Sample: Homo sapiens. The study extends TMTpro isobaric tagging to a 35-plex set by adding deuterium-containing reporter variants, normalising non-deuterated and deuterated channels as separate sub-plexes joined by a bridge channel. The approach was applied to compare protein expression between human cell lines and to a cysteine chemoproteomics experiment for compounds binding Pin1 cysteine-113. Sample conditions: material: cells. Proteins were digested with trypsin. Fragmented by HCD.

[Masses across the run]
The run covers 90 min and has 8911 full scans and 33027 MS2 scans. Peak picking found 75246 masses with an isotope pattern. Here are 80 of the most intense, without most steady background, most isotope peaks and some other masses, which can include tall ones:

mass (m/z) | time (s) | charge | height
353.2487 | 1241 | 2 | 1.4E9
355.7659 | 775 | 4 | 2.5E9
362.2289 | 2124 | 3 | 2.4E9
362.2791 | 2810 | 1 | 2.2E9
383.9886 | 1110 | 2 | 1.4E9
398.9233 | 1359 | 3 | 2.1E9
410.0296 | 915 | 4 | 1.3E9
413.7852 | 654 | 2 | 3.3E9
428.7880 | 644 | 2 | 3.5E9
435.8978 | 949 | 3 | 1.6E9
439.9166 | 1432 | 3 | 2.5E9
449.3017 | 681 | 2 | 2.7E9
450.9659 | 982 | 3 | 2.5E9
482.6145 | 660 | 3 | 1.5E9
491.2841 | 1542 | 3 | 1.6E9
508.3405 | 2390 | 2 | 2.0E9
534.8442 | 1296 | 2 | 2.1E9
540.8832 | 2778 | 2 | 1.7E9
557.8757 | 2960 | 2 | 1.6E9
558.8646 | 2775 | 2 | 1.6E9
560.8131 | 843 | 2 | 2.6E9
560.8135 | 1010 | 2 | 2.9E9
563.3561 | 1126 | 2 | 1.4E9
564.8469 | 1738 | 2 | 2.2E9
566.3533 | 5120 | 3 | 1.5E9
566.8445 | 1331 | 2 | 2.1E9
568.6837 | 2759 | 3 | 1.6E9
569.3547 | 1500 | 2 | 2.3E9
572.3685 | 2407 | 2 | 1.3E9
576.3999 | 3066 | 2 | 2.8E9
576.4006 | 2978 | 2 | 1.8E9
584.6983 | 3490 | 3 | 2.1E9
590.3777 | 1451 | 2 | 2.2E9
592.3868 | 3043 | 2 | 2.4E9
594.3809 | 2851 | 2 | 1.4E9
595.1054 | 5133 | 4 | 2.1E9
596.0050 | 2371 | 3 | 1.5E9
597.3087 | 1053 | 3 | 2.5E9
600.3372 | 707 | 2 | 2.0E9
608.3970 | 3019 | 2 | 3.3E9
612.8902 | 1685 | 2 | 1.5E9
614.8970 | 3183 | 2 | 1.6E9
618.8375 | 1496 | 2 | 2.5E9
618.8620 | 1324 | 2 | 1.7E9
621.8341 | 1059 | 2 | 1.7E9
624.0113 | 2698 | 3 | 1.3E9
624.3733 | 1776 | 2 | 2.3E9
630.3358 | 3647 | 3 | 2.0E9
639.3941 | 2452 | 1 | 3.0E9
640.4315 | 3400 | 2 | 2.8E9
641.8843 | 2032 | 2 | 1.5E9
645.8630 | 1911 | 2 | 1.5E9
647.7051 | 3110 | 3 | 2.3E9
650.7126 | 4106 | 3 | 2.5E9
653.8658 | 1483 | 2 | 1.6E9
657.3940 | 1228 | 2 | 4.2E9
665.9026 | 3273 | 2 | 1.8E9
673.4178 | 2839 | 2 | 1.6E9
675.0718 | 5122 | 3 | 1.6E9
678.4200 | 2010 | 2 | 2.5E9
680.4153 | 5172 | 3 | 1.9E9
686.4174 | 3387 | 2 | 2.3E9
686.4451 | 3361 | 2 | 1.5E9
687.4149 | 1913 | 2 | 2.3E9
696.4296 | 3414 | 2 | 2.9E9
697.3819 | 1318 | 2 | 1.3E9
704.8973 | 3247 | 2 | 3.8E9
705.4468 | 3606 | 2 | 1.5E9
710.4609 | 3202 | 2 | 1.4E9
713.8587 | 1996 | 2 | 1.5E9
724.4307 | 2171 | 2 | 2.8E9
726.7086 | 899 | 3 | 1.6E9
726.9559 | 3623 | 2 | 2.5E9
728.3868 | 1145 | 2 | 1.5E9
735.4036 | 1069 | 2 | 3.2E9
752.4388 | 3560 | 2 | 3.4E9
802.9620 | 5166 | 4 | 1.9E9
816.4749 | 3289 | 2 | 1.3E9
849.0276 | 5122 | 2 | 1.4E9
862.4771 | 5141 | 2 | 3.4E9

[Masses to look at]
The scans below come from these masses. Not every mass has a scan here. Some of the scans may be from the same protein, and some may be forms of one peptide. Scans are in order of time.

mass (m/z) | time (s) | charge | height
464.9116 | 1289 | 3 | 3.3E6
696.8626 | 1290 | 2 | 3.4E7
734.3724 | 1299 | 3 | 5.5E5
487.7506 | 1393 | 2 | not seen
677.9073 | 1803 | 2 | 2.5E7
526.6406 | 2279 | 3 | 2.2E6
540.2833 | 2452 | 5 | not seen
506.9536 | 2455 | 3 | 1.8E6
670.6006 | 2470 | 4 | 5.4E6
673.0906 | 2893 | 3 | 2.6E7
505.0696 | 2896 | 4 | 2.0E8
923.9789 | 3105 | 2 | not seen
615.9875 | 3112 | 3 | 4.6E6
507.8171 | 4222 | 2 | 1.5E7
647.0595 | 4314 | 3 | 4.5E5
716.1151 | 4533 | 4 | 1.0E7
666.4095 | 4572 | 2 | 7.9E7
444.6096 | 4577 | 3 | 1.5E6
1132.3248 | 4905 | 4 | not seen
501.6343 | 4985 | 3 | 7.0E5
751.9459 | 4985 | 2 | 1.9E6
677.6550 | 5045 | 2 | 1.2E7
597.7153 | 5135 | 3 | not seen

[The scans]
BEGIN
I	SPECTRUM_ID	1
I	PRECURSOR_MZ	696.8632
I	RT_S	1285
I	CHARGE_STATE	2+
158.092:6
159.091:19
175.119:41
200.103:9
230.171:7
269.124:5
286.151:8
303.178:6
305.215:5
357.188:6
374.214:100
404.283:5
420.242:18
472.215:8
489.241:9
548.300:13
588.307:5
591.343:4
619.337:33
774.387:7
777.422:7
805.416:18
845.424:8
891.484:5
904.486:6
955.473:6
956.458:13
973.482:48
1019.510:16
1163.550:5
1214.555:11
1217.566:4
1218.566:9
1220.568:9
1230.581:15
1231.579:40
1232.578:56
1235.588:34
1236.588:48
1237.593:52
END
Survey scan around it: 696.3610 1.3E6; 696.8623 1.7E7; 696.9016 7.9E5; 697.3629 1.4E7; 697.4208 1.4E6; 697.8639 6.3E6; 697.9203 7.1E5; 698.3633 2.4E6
Peptide call: [TMTpro]-DQAWVDAQR
Estimated confidence: high
Not ruled out: none close
Ions assigned: y1-NH3 (158.092); immonium W (159.091); y1 (175.119); internal QA (200.103); y2-NH3 (286.151); y2 (303.178); whole tag (305.215); y3-NH3 (357.188); y3 (374.214); b1 (420.242); y4-NH3 (472.215); y4 (489.241); b2 (548.300); y5 (588.307); a3 (591.343); b3 (619.337); y6 (774.387); a4 (777.422); b4 (805.416); y7 (845.424); b5 (904.486); y8-H2O (955.473); y8-NH3 (956.458); y8 (973.482); b6 (1019.510)

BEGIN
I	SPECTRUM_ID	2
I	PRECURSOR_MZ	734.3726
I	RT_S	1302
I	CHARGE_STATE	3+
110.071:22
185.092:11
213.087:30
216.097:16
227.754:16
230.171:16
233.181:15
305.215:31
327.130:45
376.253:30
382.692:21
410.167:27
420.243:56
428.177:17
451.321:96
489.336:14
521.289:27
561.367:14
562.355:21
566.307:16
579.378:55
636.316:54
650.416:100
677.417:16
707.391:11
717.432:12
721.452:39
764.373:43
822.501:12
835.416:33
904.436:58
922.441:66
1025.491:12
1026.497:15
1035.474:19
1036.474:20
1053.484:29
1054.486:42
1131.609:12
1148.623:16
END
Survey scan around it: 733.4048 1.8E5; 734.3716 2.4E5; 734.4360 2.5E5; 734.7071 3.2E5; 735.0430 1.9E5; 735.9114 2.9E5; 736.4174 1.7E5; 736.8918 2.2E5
Peptide call: [TMTpro]-N[Deamidated]TDQASMPDNTAAQK[TMTpro]
Estimated confidence: high
Not ruled out: none close
Ions assigned: internal PD-CO (185.092); internal PD (213.087); internal NT (216.097); whole tag (305.215); internal PDN (327.130); b1 (420.243); internal PDNT (428.177); y1 (451.321); b2 (521.289); y2-H2O (561.367); y2-NH3 (562.355); y8-NH3 2+ (566.307); y2 (579.378); b3 (636.316); y3 (650.416); y4 (721.452); b4 (764.373); y5 (822.501); b5 (835.416); b6-H2O (904.436); b6 (922.441); a7 (1025.491); a7 isotope (1026.497); b7-H2O (1035.474); b7-H2O isotope (1036.474); b7 (1053.484); y8 (1148.623)

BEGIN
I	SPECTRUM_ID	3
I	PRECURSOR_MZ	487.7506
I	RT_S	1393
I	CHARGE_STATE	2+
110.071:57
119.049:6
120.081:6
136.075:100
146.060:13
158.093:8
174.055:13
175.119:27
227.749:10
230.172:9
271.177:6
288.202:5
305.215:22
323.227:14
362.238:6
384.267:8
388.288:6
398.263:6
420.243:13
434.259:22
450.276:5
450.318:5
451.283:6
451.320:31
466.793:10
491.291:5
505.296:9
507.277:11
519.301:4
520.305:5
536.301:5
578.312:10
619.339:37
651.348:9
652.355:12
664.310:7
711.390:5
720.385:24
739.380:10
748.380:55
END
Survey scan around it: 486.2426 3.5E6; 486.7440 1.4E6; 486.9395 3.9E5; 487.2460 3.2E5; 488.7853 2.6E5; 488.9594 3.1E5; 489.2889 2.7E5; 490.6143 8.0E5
Peptide call: unknown

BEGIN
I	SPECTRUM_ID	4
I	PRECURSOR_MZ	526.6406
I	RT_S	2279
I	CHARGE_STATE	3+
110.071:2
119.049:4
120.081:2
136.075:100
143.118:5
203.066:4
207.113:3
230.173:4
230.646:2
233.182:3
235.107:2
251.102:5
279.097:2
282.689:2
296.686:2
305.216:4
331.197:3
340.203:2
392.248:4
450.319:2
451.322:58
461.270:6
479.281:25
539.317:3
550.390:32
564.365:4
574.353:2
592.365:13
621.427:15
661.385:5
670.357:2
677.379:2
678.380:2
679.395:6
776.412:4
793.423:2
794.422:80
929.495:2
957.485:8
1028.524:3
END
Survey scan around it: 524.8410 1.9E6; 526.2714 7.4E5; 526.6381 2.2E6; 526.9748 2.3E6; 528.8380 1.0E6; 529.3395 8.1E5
Peptide call: [TMTpro]-SSISDYAVK[TMTpro]
Estimated confidence: high
Not ruled out: none close
Ions assigned: immonium Y (136.075); internal SD (203.066); internal YA-CO (207.113); internal YA (235.107); internal DY-CO (251.102); internal DY (279.097); whole tag (305.216); b1 (392.248); y1 (451.322); b2-H2O (461.270); b2 (479.281); y2 (550.390); a3 (564.365); b3-H2O (574.353); b3 (592.365); y3 (621.427); b4-H2O (661.385); b4 (679.395); b5-H2O (776.412); b5 (794.422); a6 (929.495); b6 (957.485); b7 (1028.524)

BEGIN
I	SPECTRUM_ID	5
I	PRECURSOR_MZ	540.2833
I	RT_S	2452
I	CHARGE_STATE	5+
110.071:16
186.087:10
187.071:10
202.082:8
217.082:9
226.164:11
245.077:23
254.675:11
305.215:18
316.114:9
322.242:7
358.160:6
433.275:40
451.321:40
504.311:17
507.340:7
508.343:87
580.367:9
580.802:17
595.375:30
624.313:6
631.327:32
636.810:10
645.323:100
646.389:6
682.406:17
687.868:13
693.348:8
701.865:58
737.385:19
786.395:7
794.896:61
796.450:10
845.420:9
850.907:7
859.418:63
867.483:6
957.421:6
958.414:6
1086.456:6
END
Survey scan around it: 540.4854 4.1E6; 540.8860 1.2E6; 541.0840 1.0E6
Peptide call: [TMTpro]-QAQQERDELADEIANSSGK[TMTpro]
Estimated confidence: high
Not ruled out: none close
Ions assigned: internal AN (186.087); internal AD (187.071); internal NS (202.082); internal DE-CO (217.082); y1 2+ (226.164); internal DE (245.077); y2 2+ (254.675); whole tag (305.215); internal ADE (316.114); internal DEL (358.160); b1 (433.275); y1 (451.321); b2 (504.311); y2 (508.343); b7 2+ (580.802); y3 (595.375); b8-NH3 2+ (636.810); b8 2+ (645.323); y4 (682.406); b9-NH3 2+ (693.348); b9 2+ (701.865); b10 2+ (737.385); b11-NH3 2+ (786.395); b11 2+ (794.896); y5 (796.450); b12-NH3 2+ (850.907); b12 2+ (859.418); y6 (867.483)

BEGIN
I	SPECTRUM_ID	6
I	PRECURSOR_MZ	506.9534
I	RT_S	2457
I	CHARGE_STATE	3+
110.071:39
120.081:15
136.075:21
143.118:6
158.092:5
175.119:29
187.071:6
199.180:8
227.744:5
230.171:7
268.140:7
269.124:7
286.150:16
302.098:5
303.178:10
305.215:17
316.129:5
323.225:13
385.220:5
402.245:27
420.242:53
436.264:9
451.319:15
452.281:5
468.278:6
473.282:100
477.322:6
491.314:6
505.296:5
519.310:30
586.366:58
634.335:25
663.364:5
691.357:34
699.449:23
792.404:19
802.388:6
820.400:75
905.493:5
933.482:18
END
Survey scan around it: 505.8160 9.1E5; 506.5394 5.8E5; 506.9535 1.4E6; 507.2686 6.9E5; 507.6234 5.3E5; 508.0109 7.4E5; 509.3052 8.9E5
Peptide call: [TMTpro]-DVN[Deamidated]GELIAVQR
Estimated confidence: high
Not ruled out: none close
Ions assigned: y1-NH3 (158.092); y1 (175.119); internal GE (187.071); y2-NH3 (286.150); internal N[Deamidated]GE (302.098); y2 (303.178); whole tag (305.215); y3-NH3 (385.220); y3 (402.245); b1 (420.242); y4 (473.282); a2 (491.314); b2 (519.310); y5 (586.366); b3 (634.335); a4 (663.364); b4 (691.357); y6 (699.449); a5 (792.404); b5-H2O (802.388); b5 (820.400); a6 (905.493); b6 (933.482)

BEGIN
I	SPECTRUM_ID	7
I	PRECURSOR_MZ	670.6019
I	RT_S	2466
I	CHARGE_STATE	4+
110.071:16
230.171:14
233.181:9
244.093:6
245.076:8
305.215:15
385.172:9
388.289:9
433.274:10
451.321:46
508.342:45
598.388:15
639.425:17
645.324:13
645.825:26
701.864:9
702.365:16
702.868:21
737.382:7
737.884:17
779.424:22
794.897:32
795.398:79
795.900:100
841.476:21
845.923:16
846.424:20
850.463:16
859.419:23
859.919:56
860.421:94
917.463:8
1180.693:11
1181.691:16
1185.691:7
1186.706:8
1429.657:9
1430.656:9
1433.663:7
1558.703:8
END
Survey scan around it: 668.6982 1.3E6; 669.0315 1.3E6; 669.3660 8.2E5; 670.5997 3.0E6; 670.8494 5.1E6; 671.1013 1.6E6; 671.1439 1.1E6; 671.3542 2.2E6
Peptide call: [TMTpro]-QAQQERDELADEIANS[Dehydrated]SGK[TMTpro]
Estimated confidence: very low
Not ruled out: [TMTpro]-QAQQERDELADEIANSS[Dehydrated]GK[TMTpro] [very low]; [TMTpro]-QAQQERDELADE[Dehydrated]IANSSGK[TMTpro] [very low]
Ions assigned, assuming the first: whole tag (305.215); b1 (433.274); y1 (451.321); y2 (508.342); b8 2+ (645.324); b9 2+ (701.864); b10 2+ (737.382); b11 2+ (794.897); b12 2+ (859.419)

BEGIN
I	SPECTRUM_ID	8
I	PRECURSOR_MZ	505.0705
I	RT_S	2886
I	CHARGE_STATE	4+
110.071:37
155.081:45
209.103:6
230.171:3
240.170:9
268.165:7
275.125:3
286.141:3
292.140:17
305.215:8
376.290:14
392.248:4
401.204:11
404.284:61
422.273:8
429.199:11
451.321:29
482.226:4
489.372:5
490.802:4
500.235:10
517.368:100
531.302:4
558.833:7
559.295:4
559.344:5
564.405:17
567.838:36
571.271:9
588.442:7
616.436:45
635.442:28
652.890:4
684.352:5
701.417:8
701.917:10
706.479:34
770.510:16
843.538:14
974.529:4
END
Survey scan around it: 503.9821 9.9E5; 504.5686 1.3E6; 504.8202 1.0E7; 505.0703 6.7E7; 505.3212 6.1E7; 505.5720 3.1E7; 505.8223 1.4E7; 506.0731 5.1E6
Peptide call: [TMTpro]-VLVPGIPGHHAAIK[TMTpro]
Estimated confidence: high
Not ruled out: none close
Ions assigned: immonium H (110.071); internal PG (155.081); internal HA (209.103); internal PGI (268.165); internal HH (275.125); internal PGH (292.140); whole tag (305.215); a1 (376.290); b1 (404.284); y5 2+ (422.273); internal PGHH (429.199); y1 (451.321); a2 (489.372); y6 2+ (490.802); internal PGHHA (500.235); b2 (517.368); internal PGIPGH (559.295); y2 (564.405); y8 2+ (567.838); internal PGHHAA (571.271); a3 (588.442); b3 (616.436); y3 (635.442); y10 2+ (652.890); y11 2+ (701.417); y11 2+ isotope (701.917); y4 (706.479); b5 (770.510); y5 (843.538)

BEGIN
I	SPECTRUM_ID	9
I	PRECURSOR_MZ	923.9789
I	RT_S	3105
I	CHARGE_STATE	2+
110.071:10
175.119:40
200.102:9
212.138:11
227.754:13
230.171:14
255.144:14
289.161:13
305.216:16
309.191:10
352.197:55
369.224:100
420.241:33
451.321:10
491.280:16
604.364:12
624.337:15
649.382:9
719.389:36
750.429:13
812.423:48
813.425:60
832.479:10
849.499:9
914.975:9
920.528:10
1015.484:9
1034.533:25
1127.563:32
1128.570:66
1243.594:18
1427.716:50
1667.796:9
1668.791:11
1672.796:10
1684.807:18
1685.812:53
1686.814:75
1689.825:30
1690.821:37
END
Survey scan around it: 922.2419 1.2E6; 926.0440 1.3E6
Peptide call: [TMTpro]-DALDLSDINSEPPR picked at isotope +1
Estimated confidence: fairly high
Not ruled out: none close
Ions assigned: y1 (175.119); y2-NH3 (255.144); whole tag (305.216); y3-NH3 (352.197); y3 (369.224); b1 (420.241); b2 (491.280); b3 (604.364); b4 (719.389); y7 (812.423); y7 isotope (813.425); b5 (832.479); p-NH3 2+ (914.975); b7 (1034.533); y10 (1127.563); y10 isotope (1128.570)

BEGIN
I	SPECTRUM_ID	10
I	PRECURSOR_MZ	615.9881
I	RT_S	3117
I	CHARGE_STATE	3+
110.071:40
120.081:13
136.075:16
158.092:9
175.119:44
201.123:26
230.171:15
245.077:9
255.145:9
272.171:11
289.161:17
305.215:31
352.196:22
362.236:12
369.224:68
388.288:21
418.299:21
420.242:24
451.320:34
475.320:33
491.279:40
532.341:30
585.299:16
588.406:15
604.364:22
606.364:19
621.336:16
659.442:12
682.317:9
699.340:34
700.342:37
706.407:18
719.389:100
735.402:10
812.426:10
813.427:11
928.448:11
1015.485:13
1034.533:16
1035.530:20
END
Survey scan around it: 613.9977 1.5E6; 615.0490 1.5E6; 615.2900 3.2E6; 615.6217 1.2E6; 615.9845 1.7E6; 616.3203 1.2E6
Peptide call: [TMTpro]-DALDLSDINSEPPR
Estimated confidence: high
Not ruled out: none close
Ions assigned: y1-NH3 (158.092); y1 (175.119); internal LS (201.123); y2-NH3 (255.145); y2 (272.171); whole tag (305.215); y3-NH3 (352.196); y3 (369.224); b1 (420.242); b2 (491.279); y5 (585.299); b3 (604.364); y6-NH3 (682.317); y6 (699.340); b4 (719.389); y7 (812.426); b7 (1034.533); b7 isotope (1035.530)

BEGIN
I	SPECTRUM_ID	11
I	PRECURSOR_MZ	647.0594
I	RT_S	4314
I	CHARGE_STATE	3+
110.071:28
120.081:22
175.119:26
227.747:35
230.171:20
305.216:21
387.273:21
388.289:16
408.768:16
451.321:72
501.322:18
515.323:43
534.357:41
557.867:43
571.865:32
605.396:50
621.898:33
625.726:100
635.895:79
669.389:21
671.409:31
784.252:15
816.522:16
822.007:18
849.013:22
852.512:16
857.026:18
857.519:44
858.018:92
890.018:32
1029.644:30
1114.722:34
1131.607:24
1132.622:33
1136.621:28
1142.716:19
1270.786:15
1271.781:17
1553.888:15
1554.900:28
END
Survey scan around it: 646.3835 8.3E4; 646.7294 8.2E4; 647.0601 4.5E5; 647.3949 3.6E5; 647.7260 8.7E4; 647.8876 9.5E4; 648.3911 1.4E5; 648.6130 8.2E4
Peptide call: [TMTpro]-LRLEVNLQAM[Oxidation]K[TMTpro]
Estimated confidence: high
Not ruled out: none close
Ions assigned: whole tag (305.216); b4 2+ (408.768); y1 (451.321); b6 2+ (515.323); y2-CH4SO (534.357); b7 2+ (571.865); y3-CH4SO (605.396); p-CH4SO 3+ (625.726); b8 2+ (635.895); y3 (669.389); b9 2+ (671.409); b4 (816.522); b6 (1029.644); a7 (1114.722); b7 (1142.716); b8 (1270.786); b8 isotope (1271.781)

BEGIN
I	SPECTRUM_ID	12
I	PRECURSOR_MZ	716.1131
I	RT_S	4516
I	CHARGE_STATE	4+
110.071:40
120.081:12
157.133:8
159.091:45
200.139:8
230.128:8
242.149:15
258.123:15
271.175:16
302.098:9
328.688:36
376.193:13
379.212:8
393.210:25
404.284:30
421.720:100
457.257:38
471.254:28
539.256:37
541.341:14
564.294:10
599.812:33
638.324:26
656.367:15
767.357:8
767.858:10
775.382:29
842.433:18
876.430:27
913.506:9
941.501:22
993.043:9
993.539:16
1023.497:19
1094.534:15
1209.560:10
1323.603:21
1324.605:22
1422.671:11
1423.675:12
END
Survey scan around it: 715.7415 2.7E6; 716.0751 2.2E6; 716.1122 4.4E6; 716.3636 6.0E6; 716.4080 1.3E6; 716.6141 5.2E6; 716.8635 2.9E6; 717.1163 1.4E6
Peptide call: [TMTpro]-VHDEGVWALQVNDAFTHVYSGGR
Estimated confidence: high
Not ruled out: none close
Ions assigned: immonium H (110.071); immonium F (120.081); immonium W (159.091); internal WA-CO (230.128); internal LQ (242.149); internal WA (258.123); b2 2+ (271.175); internal DEG (302.098); b3 2+ (328.688); y4 (376.193); b4 2+ (393.210); b1 (404.284); b5 2+ (421.720); b6 2+ (471.254); y5 (539.256); b2 (541.341); b7 2+ (564.294); b8 2+ (599.812); y6 (638.324); b3 (656.367); y14-NH3 2+ (767.357); y14-NH3 2+ isotope (767.858); y7 (775.382); b5 (842.433); y8 (876.430); a6 (913.506); b6 (941.501); y9 (1023.497); y10 (1094.534); y11 (1209.560); y12 (1323.603); y12 isotope (1324.605); y13 (1422.671); y13 isotope (1423.675)

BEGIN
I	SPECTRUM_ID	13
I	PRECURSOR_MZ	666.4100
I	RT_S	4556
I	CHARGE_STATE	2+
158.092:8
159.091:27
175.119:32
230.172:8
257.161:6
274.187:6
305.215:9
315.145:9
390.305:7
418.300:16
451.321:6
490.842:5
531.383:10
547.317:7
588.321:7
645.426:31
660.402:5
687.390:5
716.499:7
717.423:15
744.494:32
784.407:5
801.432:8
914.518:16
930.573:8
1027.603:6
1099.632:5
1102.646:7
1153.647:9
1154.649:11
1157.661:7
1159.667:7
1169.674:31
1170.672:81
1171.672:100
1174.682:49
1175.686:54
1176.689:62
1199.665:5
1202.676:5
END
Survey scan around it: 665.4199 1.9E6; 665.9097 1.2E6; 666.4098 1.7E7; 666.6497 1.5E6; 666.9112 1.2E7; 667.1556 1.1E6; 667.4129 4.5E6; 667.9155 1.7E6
Peptide call: [TMTpro]-LLNVWQVR
Estimated confidence: high
Not ruled out: none close
Ions assigned: y1-NH3 (158.092); immonium W (159.091); y1 (175.119); y2-NH3 (257.161); y2 (274.187); whole tag (305.215); a1 (390.305); b1 (418.300); b2 (531.383); y4 (588.321); b3 (645.426); y5 (687.390); a4 (716.499); b4 (744.494); y6-NH3 (784.407); y6 (801.432); y7 (914.518); b5 (930.573)

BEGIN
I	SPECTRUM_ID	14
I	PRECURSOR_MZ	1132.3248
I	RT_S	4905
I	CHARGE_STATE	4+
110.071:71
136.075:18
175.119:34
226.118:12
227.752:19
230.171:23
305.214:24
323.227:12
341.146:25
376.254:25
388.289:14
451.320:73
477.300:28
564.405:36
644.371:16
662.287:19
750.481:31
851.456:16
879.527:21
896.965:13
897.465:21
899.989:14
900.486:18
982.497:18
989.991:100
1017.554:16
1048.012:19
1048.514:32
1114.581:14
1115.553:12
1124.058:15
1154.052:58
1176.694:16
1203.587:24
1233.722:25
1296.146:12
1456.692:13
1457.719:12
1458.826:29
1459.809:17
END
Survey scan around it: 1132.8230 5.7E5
Peptide call: [TMTpro]-ATPYNYPVPVRDDGNMPDVPSHPQDPQGPSLEWLK[TMTpro] picked at isotope +1
Estimated confidence: fairly high
Not ruled out: none close
Ions assigned: immonium H (110.071); immonium Y (136.075); internal PQ (226.118); whole tag (305.214); internal PQD (341.146); b1 (376.254); y1 (451.320); b2 (477.300); y2 (564.405); internal PSHPQD (662.287); y3 (750.481); b5 (851.456); y4 (879.527); b13 2+ (896.965); b13 2+ isotope (897.465); y13 2+ (899.989); y13 2+ isotope (900.486); b15 2+ (982.497); b16 2+ (1048.012); b16 2+ isotope (1048.514); b18 2+ (1154.052); y7 (1176.694); b19 2+ (1203.587); y8 (1233.722); y10 (1458.826)

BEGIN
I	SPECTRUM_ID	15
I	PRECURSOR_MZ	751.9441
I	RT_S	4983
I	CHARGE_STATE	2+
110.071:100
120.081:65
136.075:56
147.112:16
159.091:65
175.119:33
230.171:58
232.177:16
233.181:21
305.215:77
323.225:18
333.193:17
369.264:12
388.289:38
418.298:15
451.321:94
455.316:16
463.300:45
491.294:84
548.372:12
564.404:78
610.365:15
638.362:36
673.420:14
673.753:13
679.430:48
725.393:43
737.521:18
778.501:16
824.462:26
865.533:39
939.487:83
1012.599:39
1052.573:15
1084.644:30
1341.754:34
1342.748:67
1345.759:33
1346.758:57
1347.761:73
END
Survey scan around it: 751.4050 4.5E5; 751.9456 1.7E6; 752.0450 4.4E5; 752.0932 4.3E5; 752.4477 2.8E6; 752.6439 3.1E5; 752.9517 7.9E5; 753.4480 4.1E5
Peptide call: [TMTpro]-WFSVDLK[TMTpro]
Estimated confidence: high
Not ruled out: none close
Ions assigned: immonium F (120.081); immonium W (159.091); whole tag (305.215); y1 (451.321); a1 (463.300); b1 (491.294); y2 (564.404); a2 (610.365); b2 (638.362); y3 (679.430); b3 (725.393); y4 (778.501); b4 (824.462); y5 (865.533); b5 (939.487); y6 (1012.599); b6 (1052.573)

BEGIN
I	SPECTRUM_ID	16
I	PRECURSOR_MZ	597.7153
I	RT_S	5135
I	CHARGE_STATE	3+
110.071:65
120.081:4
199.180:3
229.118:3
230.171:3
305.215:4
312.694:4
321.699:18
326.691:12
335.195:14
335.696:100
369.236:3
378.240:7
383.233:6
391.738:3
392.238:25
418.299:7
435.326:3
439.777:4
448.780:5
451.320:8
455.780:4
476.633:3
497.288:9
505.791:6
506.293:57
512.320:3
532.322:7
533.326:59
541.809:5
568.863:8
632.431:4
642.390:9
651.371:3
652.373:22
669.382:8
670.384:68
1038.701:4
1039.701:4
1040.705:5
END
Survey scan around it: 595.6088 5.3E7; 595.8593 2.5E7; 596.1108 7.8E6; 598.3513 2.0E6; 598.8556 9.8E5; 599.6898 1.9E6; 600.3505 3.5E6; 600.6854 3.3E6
Peptide call: none found

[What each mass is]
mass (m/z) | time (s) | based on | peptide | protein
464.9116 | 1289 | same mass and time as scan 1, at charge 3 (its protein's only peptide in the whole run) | [TMTpro]-DQAWVDAQR | EAPP (rests on one peptide)
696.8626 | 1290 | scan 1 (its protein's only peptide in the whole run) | [TMTpro]-DQAWVDAQR | EAPP (rests on one peptide)
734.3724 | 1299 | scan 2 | [TMTpro]-N[Deamidated]TDQASMPDNTAAQK[TMTpro] | MYH9 (or a close relative)
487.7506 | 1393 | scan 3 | not assigned | -
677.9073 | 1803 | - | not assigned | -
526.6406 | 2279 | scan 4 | [TMTpro]-SSISDYAVK[TMTpro] | PRMT1
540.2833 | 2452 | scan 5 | [TMTpro]-QAQQERDELADEIANSSGK[TMTpro] | MYH9
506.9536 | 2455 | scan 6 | [TMTpro]-DVN[Deamidated]GELIAVQR | RAD50
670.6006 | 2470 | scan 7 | [TMTpro]-QAQQERDELADEIANS[Dehydrated]SGK[TMTpro] (only a guess) | MYH9, if the peptide is right
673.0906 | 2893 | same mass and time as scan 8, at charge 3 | [TMTpro]-VLVPGIPGHHAAIK[TMTpro] | WDR43
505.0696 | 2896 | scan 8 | [TMTpro]-VLVPGIPGHHAAIK[TMTpro] | WDR43
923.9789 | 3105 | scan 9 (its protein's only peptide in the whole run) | [TMTpro]-DALDLSDINSEPPR picked at isotope +1 | PKMYT1 (rests on one peptide)
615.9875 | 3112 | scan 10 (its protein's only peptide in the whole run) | [TMTpro]-DALDLSDINSEPPR | PKMYT1 (rests on one peptide)
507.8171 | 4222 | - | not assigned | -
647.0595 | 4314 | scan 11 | [TMTpro]-LRLEVNLQAM[Oxidation]K[TMTpro] | MYH9
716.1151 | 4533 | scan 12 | [TMTpro]-VHDEGVWALQVNDAFTHVYSGGR | WDR48
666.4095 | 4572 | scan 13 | [TMTpro]-LLNVWQVR | WDR43
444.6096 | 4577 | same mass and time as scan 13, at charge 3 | [TMTpro]-LLNVWQVR | WDR43
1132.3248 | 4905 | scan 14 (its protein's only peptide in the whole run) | [TMTpro]-ATPYNYPVPVRDDGNMPDVPSHPQDPQGPSLEWLK[TMTpro] picked at isotope +1 | NDUFA3 (rests on one peptide)
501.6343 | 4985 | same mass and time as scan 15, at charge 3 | [TMTpro]-WFSVDLK[TMTpro] | WDR48
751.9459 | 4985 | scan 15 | [TMTpro]-WFSVDLK[TMTpro] | WDR48
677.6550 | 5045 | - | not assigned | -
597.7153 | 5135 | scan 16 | not assigned | -

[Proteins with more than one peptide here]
- Scans 2, 5 and 11: 3 peptides of Myosin-9 (MYH9, P35579). These scans cover residues 359-373, 1556-1566 and 1698-1716 of its 1960 residues. 1 of the peptides could also come from a close relative. Scan 7 may belong here too.
- Scans 8 and 13: 2 peptides of WD repeat-containing protein 43 (WDR43, Q15061). These scans cover residues 245-252 and 403-416 of its 677 residues.
- Scans 12 and 15: 2 peptides of WD repeat-containing protein 48 (WDR48, Q8TAF3). These scans cover residues 250-272 and 419-425 of its 677 residues.